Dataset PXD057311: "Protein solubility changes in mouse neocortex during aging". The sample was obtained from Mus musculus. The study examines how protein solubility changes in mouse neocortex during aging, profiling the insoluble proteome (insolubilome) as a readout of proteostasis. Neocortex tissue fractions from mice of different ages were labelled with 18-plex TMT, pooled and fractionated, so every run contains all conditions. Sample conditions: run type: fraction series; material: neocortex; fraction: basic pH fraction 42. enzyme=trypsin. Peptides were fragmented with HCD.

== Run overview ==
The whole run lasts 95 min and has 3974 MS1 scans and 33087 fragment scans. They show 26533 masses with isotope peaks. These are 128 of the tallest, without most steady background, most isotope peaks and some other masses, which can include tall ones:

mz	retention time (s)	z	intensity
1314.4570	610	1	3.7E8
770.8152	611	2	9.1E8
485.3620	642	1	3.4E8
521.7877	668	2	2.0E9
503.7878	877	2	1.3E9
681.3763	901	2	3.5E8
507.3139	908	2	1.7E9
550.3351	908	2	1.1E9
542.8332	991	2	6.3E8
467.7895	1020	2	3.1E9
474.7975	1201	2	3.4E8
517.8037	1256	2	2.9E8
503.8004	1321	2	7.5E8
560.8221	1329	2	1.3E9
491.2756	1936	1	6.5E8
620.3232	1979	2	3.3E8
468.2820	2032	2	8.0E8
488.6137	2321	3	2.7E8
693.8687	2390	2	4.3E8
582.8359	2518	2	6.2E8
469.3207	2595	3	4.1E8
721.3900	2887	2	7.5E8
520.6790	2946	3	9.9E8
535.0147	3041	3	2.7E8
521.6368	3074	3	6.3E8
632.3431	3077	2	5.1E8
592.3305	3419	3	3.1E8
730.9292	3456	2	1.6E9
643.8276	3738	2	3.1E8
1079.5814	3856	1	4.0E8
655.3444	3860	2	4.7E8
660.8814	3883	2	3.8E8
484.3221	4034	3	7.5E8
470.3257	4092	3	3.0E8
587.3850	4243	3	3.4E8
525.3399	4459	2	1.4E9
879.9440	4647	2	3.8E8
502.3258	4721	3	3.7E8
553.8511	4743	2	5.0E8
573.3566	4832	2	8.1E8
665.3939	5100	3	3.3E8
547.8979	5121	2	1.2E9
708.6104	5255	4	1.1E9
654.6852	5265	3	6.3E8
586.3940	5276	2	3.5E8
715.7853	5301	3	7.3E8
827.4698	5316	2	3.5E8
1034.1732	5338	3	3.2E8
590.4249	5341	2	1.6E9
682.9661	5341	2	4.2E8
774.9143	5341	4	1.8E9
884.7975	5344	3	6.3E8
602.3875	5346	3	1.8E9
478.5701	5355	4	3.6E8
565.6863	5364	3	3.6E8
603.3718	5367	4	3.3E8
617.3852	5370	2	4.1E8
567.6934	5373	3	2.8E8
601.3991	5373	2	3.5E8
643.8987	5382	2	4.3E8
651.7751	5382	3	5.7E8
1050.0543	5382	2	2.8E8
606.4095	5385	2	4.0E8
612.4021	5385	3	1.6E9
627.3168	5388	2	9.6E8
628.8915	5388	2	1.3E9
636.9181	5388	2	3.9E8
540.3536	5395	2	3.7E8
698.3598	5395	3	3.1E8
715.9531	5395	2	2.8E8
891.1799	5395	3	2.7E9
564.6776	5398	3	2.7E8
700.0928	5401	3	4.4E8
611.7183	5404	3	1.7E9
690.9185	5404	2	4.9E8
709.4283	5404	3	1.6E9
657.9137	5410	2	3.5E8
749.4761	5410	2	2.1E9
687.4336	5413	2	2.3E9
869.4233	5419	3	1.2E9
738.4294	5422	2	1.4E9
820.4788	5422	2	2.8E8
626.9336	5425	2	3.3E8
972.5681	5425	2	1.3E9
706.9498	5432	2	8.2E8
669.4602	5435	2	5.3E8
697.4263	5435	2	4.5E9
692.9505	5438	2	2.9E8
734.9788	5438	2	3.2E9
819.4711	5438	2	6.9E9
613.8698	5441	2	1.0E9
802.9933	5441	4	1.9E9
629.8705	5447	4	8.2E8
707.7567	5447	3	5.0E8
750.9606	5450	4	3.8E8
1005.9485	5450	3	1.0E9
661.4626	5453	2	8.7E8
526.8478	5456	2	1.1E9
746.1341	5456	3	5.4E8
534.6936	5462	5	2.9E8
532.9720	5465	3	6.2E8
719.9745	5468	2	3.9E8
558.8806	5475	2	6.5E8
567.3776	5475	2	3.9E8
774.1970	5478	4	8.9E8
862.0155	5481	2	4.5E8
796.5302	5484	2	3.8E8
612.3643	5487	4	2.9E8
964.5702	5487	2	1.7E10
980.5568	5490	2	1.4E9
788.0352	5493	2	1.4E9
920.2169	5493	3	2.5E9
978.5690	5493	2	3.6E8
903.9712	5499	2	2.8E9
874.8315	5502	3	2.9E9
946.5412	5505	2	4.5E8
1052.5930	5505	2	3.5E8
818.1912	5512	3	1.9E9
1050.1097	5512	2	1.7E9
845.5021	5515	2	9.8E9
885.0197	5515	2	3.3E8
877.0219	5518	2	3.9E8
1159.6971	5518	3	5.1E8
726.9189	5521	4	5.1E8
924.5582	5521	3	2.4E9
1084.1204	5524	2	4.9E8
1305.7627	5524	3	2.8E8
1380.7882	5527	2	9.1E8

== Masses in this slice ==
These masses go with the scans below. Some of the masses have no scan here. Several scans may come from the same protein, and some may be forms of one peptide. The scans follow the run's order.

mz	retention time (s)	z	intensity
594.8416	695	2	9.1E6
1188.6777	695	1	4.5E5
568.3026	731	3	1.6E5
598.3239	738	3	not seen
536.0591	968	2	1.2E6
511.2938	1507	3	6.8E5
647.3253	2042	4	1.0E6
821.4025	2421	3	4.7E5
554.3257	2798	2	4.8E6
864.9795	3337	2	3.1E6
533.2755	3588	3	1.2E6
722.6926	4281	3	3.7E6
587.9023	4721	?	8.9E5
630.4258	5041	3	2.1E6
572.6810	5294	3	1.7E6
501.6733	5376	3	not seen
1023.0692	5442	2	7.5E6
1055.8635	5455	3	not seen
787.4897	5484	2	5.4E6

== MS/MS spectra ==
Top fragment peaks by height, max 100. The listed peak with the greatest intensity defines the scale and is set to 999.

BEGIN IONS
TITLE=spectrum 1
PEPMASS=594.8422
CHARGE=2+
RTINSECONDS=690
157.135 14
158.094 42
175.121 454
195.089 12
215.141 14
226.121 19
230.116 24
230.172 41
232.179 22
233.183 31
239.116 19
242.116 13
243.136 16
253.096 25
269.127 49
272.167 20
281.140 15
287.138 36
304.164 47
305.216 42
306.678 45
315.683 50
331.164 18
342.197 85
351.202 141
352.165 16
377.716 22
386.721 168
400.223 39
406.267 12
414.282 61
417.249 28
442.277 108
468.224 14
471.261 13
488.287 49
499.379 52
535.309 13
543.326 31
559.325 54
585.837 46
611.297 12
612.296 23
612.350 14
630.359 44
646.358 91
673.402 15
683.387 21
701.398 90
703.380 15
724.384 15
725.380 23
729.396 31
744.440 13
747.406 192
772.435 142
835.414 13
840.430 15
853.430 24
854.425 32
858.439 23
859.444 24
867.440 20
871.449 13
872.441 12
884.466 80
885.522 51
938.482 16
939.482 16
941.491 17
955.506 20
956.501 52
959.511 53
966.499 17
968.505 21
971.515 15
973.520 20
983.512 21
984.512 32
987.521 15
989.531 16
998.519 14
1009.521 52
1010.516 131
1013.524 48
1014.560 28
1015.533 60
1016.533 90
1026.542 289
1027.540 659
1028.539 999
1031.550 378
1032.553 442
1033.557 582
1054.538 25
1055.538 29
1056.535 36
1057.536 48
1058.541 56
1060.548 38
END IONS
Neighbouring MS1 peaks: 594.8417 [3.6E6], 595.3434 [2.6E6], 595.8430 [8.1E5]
Top hit: [TMTpro]-HTSAALER 0.99
Protein: Phosphatase and actin regulator 1 (Phactr1, Q2M3X8)
Peak annotations:
175.121 y1
304.164 y2
417.249 y3
488.287 y4
559.325 y5
646.358 y6
747.406 y7
442.277 b1
543.326 b2
630.359 b3
701.398 b4
351.202 b4 2+
772.435 b5
386.721 b5 2+
885.522 b6
1014.560 b7
158.094 y1-NH3
287.138 y2-NH3
400.223 y3-NH3
471.261 y4-NH3
729.396 y7-H2O
612.350 b3-H2O
683.387 b4-H2O
342.197 b4-H2O 2+
377.716 b5-H2O 2+
414.282 a1
673.402 a4
744.440 a5
585.837 precursor-H2O 2+
230.116 SAA internal
331.164 TSAA internal
305.216 cleaved tag

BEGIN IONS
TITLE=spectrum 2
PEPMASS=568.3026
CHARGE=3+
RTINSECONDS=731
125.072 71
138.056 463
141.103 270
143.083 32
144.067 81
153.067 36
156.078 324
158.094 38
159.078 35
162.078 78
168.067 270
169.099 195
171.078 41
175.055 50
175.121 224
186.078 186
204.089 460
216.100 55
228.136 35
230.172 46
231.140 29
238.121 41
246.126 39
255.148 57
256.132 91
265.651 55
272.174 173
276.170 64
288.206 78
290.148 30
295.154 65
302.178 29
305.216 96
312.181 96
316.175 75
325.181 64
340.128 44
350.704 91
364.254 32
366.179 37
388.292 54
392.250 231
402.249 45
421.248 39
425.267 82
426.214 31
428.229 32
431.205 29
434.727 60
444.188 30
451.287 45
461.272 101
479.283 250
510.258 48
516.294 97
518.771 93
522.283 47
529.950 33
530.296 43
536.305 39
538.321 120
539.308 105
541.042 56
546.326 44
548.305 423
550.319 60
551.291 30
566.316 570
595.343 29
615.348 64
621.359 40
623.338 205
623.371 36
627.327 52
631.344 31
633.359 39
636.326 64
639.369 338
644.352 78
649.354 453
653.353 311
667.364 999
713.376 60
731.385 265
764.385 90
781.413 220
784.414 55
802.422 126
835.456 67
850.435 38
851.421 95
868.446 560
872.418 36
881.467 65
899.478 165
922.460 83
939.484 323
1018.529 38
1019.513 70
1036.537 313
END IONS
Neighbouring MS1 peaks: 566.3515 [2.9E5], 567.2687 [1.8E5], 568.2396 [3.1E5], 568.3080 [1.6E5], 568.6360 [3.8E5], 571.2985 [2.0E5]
Top hit: [TMTpro]-SSSTPASQNNLRH 0.99
Protein: ADP-ribosylation factor-like protein 2-binding protein (Arl2bp, Q9D385)
Peak annotations:
156.078 y1
312.181 y2
425.267 y3
539.308 y4
653.353 y5
781.413 y6
868.446 y7
434.727 y7 2+
939.484 y8
1036.537 y9
518.771 y9 2+
392.250 b1
479.283 b2
566.316 b3
667.364 b4
835.456 b6
295.154 y2-NH3
522.283 y4-NH3
636.326 y5-NH3
764.385 y6-NH3
850.435 y7-H2O
851.421 y7-NH3
426.214 y7-NH3 2+
922.460 y8-NH3
1018.529 y9-H2O
1019.513 y9-NH3
510.258 y9-NH3 2+
461.272 b2-H2O
548.305 b3-H2O
649.354 b4-H2O
364.254 a1
451.287 a2
538.321 a3
639.369 a4
141.103 PA-CO internal
159.078 AS internal
169.099 PA internal
216.100 SQ internal
228.136 NL internal
238.121 PAS-H2O internal
256.132 PAS internal
444.188 SQNN internal
305.216 cleaved tag

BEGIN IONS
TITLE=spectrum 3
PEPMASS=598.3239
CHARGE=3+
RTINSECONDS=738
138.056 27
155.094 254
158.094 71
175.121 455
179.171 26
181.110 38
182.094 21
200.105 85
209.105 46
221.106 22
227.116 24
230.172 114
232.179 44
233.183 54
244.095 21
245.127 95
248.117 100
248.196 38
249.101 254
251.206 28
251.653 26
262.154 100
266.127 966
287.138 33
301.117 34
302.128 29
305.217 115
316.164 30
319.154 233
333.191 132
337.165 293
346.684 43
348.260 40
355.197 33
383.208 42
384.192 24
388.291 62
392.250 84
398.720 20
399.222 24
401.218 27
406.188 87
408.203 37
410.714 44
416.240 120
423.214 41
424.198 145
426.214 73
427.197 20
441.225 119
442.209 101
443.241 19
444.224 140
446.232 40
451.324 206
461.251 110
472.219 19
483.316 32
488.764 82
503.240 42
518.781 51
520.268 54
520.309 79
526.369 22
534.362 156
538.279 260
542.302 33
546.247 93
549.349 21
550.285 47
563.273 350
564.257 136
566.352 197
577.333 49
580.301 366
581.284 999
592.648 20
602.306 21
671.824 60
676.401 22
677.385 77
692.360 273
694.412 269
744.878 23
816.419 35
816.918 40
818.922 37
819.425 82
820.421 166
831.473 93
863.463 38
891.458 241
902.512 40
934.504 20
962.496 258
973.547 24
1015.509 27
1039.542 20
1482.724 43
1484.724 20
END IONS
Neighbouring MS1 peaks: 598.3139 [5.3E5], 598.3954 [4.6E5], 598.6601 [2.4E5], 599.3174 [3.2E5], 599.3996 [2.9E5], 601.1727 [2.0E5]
Top hit: [TMTpro]-SQGDQAAHQDK[TMTpro] 0.99
Protein: Isoform 3 of NHS-like protein 1 (Nhsl1, Q8CAF4-3) (or a close relative)
Peak annotations:
451.324 y1
566.352 y2
694.412 y3
831.473 y4
416.240 y4 2+
902.512 y5
973.547 y6
392.250 b1
520.309 b2
577.333 b3
692.360 b4
820.421 b5
891.458 b6
962.496 b7
550.285 b8 2+
671.824 b10 2+
676.401 y3-H2O
677.385 y3-NH3
443.241 y5-NH3 2+
542.302 y7-H2O 2+
863.463 a6
934.504 a7
592.648 precursor-NH3 3+
301.117 QGD internal
337.165 AHQ internal
408.203 QAAH internal
305.217 cleaved tag

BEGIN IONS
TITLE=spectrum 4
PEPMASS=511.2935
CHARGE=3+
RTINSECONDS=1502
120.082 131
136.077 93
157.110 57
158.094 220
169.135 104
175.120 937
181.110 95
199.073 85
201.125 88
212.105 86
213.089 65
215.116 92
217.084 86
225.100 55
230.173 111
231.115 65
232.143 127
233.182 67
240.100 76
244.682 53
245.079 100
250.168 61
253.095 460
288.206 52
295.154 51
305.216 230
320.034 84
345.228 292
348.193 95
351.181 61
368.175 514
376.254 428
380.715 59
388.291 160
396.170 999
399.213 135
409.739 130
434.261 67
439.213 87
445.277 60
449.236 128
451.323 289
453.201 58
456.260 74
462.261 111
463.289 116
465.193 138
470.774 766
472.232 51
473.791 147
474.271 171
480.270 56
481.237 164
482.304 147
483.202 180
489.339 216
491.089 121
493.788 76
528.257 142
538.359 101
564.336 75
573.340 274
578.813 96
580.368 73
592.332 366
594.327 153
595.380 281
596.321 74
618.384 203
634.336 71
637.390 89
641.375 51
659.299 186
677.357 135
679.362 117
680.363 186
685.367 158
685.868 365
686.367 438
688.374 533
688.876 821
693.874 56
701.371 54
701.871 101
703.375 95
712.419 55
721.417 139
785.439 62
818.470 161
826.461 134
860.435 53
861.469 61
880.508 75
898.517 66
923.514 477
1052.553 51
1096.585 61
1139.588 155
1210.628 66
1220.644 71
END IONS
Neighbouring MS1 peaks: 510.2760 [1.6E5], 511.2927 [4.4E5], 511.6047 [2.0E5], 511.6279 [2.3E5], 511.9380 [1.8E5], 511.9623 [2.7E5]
Top hit: [TMTpro]-ASEPNRVELGR 0.99
Protein: Vacuolar protein sorting-associated protein 18 homolog (Vps18, Q8R307)
Peak annotations:
175.120 y1
232.143 y2
345.228 y3
474.271 y4
573.340 y5
470.774 y8 2+
578.813 y10 2+
376.254 b1
463.289 b2
592.332 b3
480.270 b6 2+
594.327 b8 2+
157.110 y1-H2O
158.094 y1-NH3
215.116 y2-NH3
456.260 y4-H2O
712.419 y6-NH3
826.461 y7-NH3
923.514 y8-NH3
462.261 y8-NH3 2+
1052.553 y9-NH3
1139.588 y10-NH3
445.277 b2-H2O
564.336 a3
596.321 PNRVE internal
305.216 cleaved tag

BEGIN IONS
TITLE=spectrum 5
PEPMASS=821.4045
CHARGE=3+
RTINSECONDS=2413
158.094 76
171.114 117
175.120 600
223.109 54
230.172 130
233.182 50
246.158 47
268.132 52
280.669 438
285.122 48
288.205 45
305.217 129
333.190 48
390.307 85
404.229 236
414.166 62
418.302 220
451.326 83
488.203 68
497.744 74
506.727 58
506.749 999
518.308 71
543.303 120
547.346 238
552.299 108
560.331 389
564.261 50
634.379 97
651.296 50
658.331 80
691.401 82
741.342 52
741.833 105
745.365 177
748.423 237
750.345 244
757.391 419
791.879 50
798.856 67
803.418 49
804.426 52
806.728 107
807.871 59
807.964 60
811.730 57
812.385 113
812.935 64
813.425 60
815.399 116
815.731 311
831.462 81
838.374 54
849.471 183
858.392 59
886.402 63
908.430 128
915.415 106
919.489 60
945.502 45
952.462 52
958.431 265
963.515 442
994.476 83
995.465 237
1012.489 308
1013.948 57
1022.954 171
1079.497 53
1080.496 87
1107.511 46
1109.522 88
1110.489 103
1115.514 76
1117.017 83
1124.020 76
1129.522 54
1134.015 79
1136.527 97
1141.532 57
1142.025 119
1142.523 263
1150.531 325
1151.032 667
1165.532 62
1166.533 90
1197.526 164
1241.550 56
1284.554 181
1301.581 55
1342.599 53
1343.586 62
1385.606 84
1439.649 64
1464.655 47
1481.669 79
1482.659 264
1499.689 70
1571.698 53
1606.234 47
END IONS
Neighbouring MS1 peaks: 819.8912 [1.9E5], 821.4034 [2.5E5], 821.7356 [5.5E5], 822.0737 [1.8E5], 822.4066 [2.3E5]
Top hit: [TMTpro]-LESGGTNPTSSDSYSDRASAR 0.99
Protein: Protein phosphatase 1 regulatory subunit 12B (Ppp1r12b, Q8BG95)
Peak annotations:
175.120 y1
246.158 y2
333.190 y3
404.229 y4
560.331 y5
280.669 y5 2+
1012.489 y9
506.749 y9 2+
564.261 y10 2+
1301.581 y12
651.296 y12 2+
1499.689 y14
750.345 y14 2+
886.402 y17 2+
958.431 y19 2+
1022.954 y20 2+
418.302 b1
547.346 b2
634.379 b3
691.401 b4
748.423 b5
849.471 b6
963.515 b7
158.094 y1-NH3
543.303 y5-NH3
658.331 y6-NH3
745.365 y7-NH3
908.430 y8-NH3
994.476 y9-H2O
995.465 y9-NH3
497.744 y9-H2O 2+
1110.489 y10-NH3
1197.526 y11-NH3
1284.554 y12-NH3
1385.606 y13-NH3
1481.669 y14-H2O
1482.659 y14-NH3
741.342 y14-H2O 2+
741.833 y14-NH3 2+
798.856 y15-NH3 2+
1013.948 y20-H2O 2+
831.462 b6-H2O
945.502 b7-H2O
390.307 a1
815.399 precursor-H2O 3+
815.731 precursor-NH3 3+
488.203 PTSSD internal
305.217 cleaved tag

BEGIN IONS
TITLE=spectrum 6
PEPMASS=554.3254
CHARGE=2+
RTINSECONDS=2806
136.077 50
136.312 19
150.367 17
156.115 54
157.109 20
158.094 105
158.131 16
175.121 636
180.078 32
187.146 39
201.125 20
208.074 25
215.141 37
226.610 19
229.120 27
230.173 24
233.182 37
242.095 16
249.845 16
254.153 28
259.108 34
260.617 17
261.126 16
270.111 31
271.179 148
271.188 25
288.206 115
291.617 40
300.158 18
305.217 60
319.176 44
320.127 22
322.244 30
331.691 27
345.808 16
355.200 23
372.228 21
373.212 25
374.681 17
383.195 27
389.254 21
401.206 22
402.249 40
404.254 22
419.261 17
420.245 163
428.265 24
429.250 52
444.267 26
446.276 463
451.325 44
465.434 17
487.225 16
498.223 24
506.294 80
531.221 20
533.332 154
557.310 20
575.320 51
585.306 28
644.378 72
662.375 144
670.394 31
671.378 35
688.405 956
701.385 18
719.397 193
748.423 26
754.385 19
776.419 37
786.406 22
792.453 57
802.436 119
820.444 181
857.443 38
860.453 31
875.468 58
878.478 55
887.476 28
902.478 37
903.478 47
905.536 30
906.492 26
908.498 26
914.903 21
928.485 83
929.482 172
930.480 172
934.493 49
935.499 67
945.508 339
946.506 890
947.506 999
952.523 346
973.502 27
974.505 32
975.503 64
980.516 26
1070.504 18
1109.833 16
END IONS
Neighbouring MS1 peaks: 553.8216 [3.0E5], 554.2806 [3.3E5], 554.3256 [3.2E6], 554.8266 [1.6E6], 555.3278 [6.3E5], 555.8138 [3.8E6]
Top hit: [TMTpro]-DLEGTIR 0.99
Protein: Protein Niban 1 (Niban1, Q3UW53)
Peak annotations:
175.121 y1
288.206 y2
389.254 y3
446.276 y4
575.320 y5
688.405 y6
420.245 b1
533.332 b2
662.375 b3
719.397 b4
820.444 b5
157.109 y1-H2O
158.094 y1-NH3
271.179 y2-NH3
372.228 y3-NH3
428.265 y4-H2O
429.250 y4-NH3
557.310 y5-H2O
670.394 y6-H2O
671.378 y6-NH3
701.385 b4-H2O
802.436 b5-H2O
792.453 a5
187.146 TI-CO internal
215.141 TI internal
300.158 LEG internal
401.206 LEGT internal
305.217 cleaved tag

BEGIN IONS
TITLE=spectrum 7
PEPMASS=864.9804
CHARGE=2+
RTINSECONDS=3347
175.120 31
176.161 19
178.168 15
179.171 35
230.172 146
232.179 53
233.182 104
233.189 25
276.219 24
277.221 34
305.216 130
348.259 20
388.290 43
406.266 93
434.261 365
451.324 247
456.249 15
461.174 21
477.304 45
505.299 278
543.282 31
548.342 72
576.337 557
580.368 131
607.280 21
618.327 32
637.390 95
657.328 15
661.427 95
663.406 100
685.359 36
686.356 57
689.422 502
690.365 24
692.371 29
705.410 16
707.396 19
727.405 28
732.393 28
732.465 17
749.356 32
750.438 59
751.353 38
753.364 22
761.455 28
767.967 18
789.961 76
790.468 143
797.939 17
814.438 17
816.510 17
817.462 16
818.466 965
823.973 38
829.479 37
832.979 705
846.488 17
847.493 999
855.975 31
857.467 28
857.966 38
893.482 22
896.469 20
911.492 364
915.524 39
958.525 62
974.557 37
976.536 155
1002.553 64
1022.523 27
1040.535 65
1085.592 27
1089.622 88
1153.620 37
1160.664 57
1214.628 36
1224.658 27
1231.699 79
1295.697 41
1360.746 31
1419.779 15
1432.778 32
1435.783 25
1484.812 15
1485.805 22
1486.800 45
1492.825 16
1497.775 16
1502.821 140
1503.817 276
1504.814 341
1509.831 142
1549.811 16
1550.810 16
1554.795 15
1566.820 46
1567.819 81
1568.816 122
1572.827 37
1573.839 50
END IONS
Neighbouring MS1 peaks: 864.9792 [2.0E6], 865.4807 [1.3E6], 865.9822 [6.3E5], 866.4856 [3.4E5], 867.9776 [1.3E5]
Top hit: [TMTpro]-EAALEPSM[Oxidation]EK[TMTpro] 0.99
Protein: Growth hormone-inducible transmembrane protein (Ghitm, Q91VC9)
Peak annotations:
451.324 y1
580.368 y2
727.405 y3
814.438 y4
911.492 y5
456.249 y5 2+
1040.535 y6
1153.620 y7
1224.658 y8
1295.697 y9
434.261 b1
505.299 b2
576.337 b3
689.422 b4
818.466 b5
915.524 b6
1002.553 b7
663.406 y3-CH4SO
750.438 y4-CH4SO
847.493 y5-CH4SO
893.482 y5-H2O
976.536 y6-CH4SO
1022.523 y6-H2O
1089.622 y7-CH4SO
1160.664 y8-CH4SO
1231.699 y9-CH4SO
1085.592 b8-CH4SO
1214.628 b9-CH4SO
406.266 a1
477.304 a2
548.342 a3
661.427 a4
790.468 a5
974.557 a7
832.979 precursor-CH4SO 2+
855.975 precursor-H2O 2+
461.174 EPSM[Oxidation] internal
305.216 cleaved tag

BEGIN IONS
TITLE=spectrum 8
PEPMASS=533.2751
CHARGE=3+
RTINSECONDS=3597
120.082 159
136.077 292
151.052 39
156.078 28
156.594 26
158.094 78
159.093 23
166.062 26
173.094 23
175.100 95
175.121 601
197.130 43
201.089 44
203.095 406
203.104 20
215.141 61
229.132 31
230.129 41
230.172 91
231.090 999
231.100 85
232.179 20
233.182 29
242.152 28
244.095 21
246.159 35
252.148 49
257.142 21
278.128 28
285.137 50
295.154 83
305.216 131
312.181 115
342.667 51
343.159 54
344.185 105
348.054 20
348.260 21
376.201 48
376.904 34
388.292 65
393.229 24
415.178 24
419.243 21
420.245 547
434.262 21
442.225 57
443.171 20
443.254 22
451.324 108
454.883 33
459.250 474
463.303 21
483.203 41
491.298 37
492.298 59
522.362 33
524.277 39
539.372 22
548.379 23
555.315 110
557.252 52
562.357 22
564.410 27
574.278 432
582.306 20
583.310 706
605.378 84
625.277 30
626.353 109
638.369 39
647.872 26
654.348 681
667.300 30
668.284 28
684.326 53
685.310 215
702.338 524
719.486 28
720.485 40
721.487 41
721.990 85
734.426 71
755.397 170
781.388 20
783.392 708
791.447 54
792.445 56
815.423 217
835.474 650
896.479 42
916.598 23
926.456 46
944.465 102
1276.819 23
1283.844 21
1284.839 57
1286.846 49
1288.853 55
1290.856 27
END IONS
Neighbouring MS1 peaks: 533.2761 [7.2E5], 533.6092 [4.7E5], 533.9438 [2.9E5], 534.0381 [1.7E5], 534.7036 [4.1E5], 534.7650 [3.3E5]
Top hit: [TMTpro]-DYAEIQDFHR 0.99
Protein: Partitioning defective 3 homolog (Pard3, Q99NH2)
Peak annotations:
175.121 y1
312.181 y2
156.594 y2 2+
459.250 y3
230.129 y3 2+
574.278 y4
702.338 y5
815.423 y6
944.465 y7
420.245 b1
583.310 b2
654.348 b3
783.392 b4
896.479 b5
158.094 y1-NH3
295.154 y2-NH3
442.225 y3-NH3
557.252 y4-NH3
684.326 y5-H2O
685.310 y5-NH3
342.667 y5-H2O 2+
343.159 y5-NH3 2+
926.456 y7-H2O
555.315 a2
626.353 a3
755.397 a4
173.094 AE-CO internal
201.089 AE internal
242.152 IQ internal
244.095 QD internal
257.142 FH-CO internal
285.137 FH internal
120.082 imm(F)
136.077 imm(Y)
305.216 cleaved tag

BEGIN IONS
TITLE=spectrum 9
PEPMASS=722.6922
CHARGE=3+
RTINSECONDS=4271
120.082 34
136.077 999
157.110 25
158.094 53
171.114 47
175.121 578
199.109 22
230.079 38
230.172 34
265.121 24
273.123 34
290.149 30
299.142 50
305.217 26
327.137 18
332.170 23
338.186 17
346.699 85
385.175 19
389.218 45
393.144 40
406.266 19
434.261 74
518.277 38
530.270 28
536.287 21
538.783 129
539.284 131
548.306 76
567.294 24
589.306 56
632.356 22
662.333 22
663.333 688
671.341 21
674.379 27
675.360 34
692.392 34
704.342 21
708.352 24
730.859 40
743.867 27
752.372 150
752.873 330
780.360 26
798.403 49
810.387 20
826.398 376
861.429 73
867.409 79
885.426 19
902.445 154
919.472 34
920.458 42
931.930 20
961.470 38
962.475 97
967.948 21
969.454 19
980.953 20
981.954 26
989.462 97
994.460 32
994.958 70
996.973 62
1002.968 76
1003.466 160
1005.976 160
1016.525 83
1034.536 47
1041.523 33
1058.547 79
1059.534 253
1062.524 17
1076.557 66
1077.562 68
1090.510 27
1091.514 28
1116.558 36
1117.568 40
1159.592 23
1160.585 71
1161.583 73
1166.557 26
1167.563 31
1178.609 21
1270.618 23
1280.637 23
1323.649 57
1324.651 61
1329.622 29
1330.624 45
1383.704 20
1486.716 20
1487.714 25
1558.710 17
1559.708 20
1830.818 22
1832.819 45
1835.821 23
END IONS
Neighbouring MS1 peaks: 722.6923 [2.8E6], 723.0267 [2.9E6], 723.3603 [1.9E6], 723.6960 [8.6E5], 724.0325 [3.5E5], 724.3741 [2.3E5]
Top hit: [TMTpro]-ENDYYTPTGEFRVDR 0.98
Protein: Dolichyl-diphosphooligosaccharide--protein glycosyltransferase subunit STT3A (Stt3a, P46978)
Peak annotations:
175.121 y1
290.149 y2
389.218 y3
692.392 y5
346.699 y5 2+
1076.557 y9
538.783 y9 2+
589.306 y10 2+
752.372 y12 2+
434.261 b1
548.306 b2
663.333 b3
826.398 b4
989.462 b5
1090.510 b6
157.110 y1-H2O
158.094 y1-NH3
273.123 y2-NH3
674.379 y5-H2O
675.360 y5-NH3
338.186 y5-NH3 2+
861.429 y7-NH3
962.475 y8-NH3
1058.547 y9-H2O
1059.534 y9-NH3
530.270 y9-NH3 2+
1159.592 y10-H2O
1160.585 y10-NH3
1323.649 y11-NH3
662.333 y11-NH3 2+
1486.716 y12-NH3
406.266 a1
798.403 a4
961.470 a5
171.114 TP-CO internal
199.109 TP internal
230.079 ND internal
265.121 YT internal
299.142 YY-CO internal
327.137 YY internal
385.175 PTGE internal
393.144 NDY internal
518.277 FRVD internal
120.082 imm(F)
136.077 imm(Y)
305.217 cleaved tag
539.284 y9 2+ iso1
1077.562 y9 iso1
1091.514 b6 iso1
1161.583 y10-NH3 iso1
1324.651 y11-NH3 iso1
1487.714 y12-NH3 iso1

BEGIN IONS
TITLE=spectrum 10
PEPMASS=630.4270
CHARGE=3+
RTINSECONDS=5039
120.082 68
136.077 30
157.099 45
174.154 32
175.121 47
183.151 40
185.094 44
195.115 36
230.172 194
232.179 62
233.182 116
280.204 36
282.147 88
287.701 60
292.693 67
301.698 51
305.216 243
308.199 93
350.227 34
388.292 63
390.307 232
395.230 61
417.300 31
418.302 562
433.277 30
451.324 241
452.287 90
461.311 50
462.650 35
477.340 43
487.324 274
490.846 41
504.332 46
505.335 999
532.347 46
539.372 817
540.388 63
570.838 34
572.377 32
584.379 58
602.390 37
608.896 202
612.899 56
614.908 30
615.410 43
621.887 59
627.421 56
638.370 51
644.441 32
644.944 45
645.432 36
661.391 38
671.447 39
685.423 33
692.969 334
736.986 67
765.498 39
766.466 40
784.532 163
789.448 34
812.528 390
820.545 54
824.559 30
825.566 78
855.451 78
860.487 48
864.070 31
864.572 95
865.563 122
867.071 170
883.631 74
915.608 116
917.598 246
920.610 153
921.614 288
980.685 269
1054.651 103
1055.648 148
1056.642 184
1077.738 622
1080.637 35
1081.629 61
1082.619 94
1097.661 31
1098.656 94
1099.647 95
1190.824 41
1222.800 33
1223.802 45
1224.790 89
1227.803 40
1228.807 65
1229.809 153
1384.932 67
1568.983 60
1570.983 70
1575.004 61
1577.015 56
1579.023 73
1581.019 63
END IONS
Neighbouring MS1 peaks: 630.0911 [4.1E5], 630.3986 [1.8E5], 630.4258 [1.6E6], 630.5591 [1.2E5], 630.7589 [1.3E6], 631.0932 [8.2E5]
Top hit: [TMTpro]-LSPPLPPK[TMTpro]K[TMTpro] 0.99
Protein: Phosphatase and actin regulator 1 (Phactr1, Q2M3X8)
Peak annotations:
451.324 y1
883.631 y2
980.685 y3
490.846 y3 2+
1077.738 y4
539.372 y4 2+
1190.824 y5
644.441 y6 2+
1384.932 y7
692.969 y7 2+
418.302 b1
505.335 b2
602.390 b3
812.528 b5
487.324 b2-H2O
584.379 b3-H2O
390.307 a1
477.340 a2
784.532 a5
157.099 SP-CO internal
185.094 SP internal
195.115 PP internal
282.147 SPP internal
308.199 PPL internal
395.230 SPPL internal
627.421 PPK[TMTpro] internal
305.216 cleaved tag
644.944 y6 2+ iso1

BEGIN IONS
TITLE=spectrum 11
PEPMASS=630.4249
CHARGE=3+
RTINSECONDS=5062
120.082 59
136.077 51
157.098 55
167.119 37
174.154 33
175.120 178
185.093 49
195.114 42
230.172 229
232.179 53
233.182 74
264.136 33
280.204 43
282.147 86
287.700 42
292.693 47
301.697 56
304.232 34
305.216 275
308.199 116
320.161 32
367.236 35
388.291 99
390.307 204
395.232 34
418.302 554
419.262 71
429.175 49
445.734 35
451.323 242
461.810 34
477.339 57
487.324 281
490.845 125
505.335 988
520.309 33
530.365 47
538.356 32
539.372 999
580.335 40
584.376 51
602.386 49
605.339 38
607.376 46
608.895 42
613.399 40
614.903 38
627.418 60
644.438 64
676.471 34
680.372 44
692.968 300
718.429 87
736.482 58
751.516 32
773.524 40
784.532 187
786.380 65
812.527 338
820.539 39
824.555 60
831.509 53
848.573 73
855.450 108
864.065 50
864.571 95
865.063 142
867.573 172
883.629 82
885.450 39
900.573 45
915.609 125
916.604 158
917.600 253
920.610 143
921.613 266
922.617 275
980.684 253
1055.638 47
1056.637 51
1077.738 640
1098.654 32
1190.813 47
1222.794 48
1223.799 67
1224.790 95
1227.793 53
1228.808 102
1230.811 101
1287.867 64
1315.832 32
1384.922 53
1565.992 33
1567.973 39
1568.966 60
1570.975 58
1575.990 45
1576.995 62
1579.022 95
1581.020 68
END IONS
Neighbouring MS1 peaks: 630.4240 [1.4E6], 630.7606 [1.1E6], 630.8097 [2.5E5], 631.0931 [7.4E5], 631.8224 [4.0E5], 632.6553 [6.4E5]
Same precursor as scan 10 and at about the same time. Recurring here: scan 10's y3, y3 2+, y4, y4 2+, y5, y6 2+, y7 and y7 2+.
Top hit: [TMTpro]-LSPPLPPK[TMTpro]K[TMTpro] 0.99
Protein: Phosphatase and actin regulator 1 (Phactr1, Q2M3X8)
Peak annotations:
451.323 y1
883.629 y2
980.684 y3
490.845 y3 2+
1077.738 y4
539.372 y4 2+
1190.813 y5
1287.867 y6
644.438 y6 2+
1384.922 y7
692.968 y7 2+
736.482 y8 2+
418.302 b1
505.335 b2
602.386 b3
812.527 b5
487.324 b2-H2O
584.376 b3-H2O
390.307 a1
477.339 a2
784.532 a5
157.098 SP-CO internal
167.119 PP-CO internal
185.093 SP internal
195.114 PP internal
264.136 SPP-H2O internal
282.147 SPP internal
308.199 PPL internal
395.232 SPPL internal
530.365 PK[TMTpro] internal
627.418 PPK[TMTpro] internal
305.216 cleaved tag

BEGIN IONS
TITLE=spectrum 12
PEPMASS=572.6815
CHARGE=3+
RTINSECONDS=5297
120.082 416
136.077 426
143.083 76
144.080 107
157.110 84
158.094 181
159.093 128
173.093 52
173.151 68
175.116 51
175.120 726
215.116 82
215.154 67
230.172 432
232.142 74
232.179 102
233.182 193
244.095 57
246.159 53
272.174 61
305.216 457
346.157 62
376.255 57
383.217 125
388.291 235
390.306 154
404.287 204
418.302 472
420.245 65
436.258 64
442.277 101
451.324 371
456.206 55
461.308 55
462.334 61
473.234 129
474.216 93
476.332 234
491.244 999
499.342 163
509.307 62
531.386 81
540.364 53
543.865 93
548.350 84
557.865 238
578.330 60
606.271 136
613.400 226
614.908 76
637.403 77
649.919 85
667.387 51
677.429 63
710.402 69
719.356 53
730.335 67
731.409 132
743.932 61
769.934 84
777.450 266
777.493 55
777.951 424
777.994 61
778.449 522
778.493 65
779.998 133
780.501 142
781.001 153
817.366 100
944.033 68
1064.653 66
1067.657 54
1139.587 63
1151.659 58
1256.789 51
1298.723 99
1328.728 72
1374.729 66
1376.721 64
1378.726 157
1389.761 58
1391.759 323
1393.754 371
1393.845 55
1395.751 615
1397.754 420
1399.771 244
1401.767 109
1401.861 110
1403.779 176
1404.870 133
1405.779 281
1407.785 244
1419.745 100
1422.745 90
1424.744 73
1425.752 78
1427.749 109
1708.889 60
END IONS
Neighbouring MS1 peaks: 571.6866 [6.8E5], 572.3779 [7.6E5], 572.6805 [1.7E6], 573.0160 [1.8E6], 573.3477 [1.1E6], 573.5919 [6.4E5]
Top hit: [TMTpro]-IFK[TMTpro]IDQMGR 0.99
Protein: Growth hormone-inducible transmembrane protein (Ghitm, Q91VC9)
Peak annotations:
175.120 y1
232.142 y2
491.244 y4
606.271 y5
719.356 y6
1151.659 y7
1298.723 y8
418.302 b1
499.342 b3 2+
613.400 b5 2+
677.429 b6 2+
157.110 y1-H2O
158.094 y1-NH3
215.116 y2-NH3
346.157 y3-NH3
473.234 y4-H2O
474.216 y4-NH3
390.306 a1
120.082 imm(F)
305.216 cleaved tag

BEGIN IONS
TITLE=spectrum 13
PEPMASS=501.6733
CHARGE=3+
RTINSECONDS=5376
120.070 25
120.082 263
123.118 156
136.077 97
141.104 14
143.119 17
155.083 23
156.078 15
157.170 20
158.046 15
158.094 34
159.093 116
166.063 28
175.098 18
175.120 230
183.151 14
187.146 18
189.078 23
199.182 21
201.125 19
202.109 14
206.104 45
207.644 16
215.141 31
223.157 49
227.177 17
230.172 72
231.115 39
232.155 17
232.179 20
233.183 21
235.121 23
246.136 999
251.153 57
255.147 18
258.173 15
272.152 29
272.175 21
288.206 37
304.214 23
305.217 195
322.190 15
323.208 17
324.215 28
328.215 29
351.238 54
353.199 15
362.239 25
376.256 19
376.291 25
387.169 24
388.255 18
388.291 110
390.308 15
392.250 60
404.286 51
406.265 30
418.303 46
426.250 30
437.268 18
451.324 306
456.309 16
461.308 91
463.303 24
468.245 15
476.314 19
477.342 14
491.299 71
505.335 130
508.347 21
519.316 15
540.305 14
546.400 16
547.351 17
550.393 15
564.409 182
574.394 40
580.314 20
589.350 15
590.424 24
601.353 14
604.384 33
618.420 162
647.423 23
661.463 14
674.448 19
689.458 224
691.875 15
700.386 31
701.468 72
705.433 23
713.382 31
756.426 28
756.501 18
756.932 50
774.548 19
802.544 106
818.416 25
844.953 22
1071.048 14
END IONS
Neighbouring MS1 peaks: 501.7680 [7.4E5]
Top hit: [TMTpro]-SLIALHLK[TMTpro] 0.99
Protein: Leucine-rich repeat and immunoglobulin-like domain-containing nogo receptor-interacting protein 2 (Lingo2, Q3URE9)
Peak annotations:
451.324 y1
564.409 y2
701.468 y3
351.238 y3 2+
392.250 b1
505.335 b2
618.420 b3
689.458 b4
802.544 b5
546.400 y2-H2O
477.342 a2
590.424 a3
661.463 a4
774.548 a5
322.190 ALH internal
305.217 cleaved tag

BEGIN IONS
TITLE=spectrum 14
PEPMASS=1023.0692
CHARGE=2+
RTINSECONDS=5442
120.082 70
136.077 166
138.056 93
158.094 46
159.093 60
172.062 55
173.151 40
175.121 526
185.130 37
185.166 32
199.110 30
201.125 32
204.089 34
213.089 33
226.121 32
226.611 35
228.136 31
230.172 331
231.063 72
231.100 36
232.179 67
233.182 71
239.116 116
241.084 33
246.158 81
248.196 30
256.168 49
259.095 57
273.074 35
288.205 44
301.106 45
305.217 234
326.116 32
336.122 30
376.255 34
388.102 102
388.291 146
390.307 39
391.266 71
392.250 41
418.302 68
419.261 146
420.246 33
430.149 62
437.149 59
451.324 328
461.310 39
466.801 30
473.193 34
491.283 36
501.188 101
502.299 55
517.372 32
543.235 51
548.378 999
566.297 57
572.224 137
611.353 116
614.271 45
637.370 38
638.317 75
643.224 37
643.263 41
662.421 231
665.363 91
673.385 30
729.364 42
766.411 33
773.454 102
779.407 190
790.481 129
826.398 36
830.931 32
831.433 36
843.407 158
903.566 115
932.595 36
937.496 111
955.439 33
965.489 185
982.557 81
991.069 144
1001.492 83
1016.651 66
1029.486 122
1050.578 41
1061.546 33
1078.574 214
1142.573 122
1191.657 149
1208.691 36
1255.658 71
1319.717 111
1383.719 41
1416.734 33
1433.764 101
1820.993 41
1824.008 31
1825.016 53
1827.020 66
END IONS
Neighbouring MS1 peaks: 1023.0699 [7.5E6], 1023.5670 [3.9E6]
Top hit: [TMTpro]-NM[Oxidation]YNWLLQNPK[TMTpro] 0.99
Protein: Auxilin (Dnajc6, Q80TZ3)
Peak annotations:
451.324 y1
548.378 y2
662.421 y3
790.481 y4
903.566 y5
1016.651 y6
419.261 b1
566.297 b2
729.364 b3
843.407 b4
1029.486 b5
1142.573 b6
1255.658 b7
1383.719 b8
773.454 y4-NH3
502.299 b2-CH4SO
665.363 b3-CH4SO
779.407 b4-CH4SO
965.489 b5-CH4SO
1078.574 b6-CH4SO
1191.657 b7-CH4SO
1319.717 b8-CH4SO
1433.764 b9-CH4SO
391.266 a1
1001.492 a5
991.069 precursor-CH4SO 2+
136.077 imm(Y)
159.093 imm(W)
305.217 cleaved tag

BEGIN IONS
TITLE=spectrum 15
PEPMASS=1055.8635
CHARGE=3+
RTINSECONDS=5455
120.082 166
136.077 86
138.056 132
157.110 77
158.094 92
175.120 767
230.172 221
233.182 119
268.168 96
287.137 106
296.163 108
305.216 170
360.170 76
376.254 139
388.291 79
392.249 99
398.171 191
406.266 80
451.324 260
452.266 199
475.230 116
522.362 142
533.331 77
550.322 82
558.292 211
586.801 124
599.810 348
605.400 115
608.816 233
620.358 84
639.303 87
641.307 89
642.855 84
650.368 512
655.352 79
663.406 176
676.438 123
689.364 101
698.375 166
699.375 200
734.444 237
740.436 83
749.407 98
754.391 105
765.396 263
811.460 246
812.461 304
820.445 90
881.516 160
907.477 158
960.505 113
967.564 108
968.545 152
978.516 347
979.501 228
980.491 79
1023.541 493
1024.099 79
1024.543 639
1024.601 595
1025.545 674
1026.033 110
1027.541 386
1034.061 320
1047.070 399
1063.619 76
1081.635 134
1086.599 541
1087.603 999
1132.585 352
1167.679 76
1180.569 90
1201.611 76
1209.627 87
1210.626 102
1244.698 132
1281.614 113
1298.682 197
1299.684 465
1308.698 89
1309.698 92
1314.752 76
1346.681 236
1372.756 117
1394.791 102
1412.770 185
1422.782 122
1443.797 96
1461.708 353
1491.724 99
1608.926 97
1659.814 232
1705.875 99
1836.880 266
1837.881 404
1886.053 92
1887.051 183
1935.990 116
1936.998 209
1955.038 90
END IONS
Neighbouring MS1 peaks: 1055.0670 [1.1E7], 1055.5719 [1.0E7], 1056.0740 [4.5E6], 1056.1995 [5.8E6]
Top hit: [TMTpro]-LDSEASAHTLPEDTLTFEEAVATNSGR 0.90
Protein: Voltage-dependent N-type calcium channel subunit alpha-1B (Cacna1b, O55017)
Peak annotations:
175.120 y1
1180.569 y11
1281.614 y12
641.307 y12 2+
1836.880 y17
533.331 b2
620.358 b3
749.407 b4
820.445 b5
907.477 b6
978.516 b7
558.292 b8 2+
608.816 b9 2+
157.110 y1-H2O
158.094 y1-NH3
960.505 b7-H2O
599.810 b9-H2O 2+
120.082 imm(F)
305.216 cleaved tag
1837.881 y17 iso1

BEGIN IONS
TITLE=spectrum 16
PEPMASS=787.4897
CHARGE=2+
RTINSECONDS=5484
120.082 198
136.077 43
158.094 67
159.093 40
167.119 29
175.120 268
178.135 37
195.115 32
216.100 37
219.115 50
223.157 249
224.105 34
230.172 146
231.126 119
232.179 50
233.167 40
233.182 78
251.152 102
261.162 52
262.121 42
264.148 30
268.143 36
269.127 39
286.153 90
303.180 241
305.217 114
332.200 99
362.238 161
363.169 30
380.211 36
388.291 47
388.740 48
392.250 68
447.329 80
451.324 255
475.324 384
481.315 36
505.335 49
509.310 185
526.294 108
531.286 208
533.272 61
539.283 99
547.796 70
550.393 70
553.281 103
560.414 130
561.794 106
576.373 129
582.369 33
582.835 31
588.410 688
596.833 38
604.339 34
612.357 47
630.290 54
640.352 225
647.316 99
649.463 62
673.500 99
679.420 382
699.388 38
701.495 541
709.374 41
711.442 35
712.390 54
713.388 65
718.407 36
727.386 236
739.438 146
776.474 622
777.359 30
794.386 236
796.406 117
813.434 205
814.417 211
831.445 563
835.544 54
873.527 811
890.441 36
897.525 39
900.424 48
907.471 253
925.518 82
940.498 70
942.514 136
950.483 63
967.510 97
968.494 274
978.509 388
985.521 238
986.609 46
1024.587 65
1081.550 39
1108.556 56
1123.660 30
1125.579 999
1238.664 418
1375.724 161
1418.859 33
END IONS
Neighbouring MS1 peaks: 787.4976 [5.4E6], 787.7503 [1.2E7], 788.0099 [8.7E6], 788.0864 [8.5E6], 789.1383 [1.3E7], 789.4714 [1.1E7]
Top hit: [TMTpro]-SLAYWVVK[TMTpro] 0.90
Protein: DmX-like protein 2 (Dmxl2, Q8BPN8)
Peak annotations:
451.324 y1
550.393 y2
649.463 y3
835.544 y4
392.250 b1
505.335 b2
576.373 b3
739.438 b4
925.518 b5
1024.587 b6
1123.660 b7
711.442 a4
897.525 a5
136.077 imm(Y)
159.093 imm(W)
305.217 cleaved tag

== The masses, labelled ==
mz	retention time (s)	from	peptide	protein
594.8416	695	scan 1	[TMTpro]-HTSAALER	Phactr1
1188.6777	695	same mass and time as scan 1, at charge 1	[TMTpro]-HTSAALER	Phactr1
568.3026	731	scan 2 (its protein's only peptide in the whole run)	[TMTpro]-SSSTPASQNNLRH	Arl2bp (rests on one peptide)
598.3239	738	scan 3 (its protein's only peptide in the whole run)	[TMTpro]-SQGDQAAHQDK[TMTpro]	Nhsl1 (or a close relative) (rests on one peptide)
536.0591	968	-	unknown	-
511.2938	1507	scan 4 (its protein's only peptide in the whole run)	[TMTpro]-ASEPNRVELGR	Vps18 (rests on one peptide)
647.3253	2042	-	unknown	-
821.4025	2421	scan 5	[TMTpro]-LESGGTNPTSSDSYSDRASAR	Ppp1r12b
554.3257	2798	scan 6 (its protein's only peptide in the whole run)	[TMTpro]-DLEGTIR	Niban1 (rests on one peptide)
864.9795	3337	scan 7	[TMTpro]-EAALEPSM[Oxidation]EK[TMTpro]	Ghitm
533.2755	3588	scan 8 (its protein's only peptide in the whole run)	[TMTpro]-DYAEIQDFHR	Pard3 (rests on one peptide)
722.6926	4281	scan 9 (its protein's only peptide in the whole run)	[TMTpro]-ENDYYTPTGEFRVDR	Stt3a (rests on one peptide)
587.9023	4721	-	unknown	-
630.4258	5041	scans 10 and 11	[TMTpro]-LSPPLPPK[TMTpro]K[TMTpro]	Phactr1
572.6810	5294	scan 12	[TMTpro]-IFK[TMTpro]IDQMGR	Ghitm
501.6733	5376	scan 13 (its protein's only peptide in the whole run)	[TMTpro]-SLIALHLK[TMTpro]	Lingo2 (rests on one peptide)
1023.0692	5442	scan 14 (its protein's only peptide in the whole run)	[TMTpro]-NM[Oxidation]YNWLLQNPK[TMTpro]	Dnajc6 (rests on one peptide)
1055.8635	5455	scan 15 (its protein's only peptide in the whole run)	[TMTpro]-LDSEASAHTLPEDTLTFEEAVATNSGR	Cacna1b (rests on one peptide)
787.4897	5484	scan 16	[TMTpro]-SLAYWVVK[TMTpro]	Dmxl2

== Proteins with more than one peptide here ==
- Scans 1, 10 and 11: 2 peptides of Phosphatase and actin regulator 1 (Phactr1, Q2M3X8). These scans cover residues 135-142 and 236-244 of its 580 residues.
- Scans 7 and 12: 2 peptides of Growth hormone-inducible transmembrane protein (Ghitm, Q91VC9). These scans cover residues 65-83 of its 346 residues.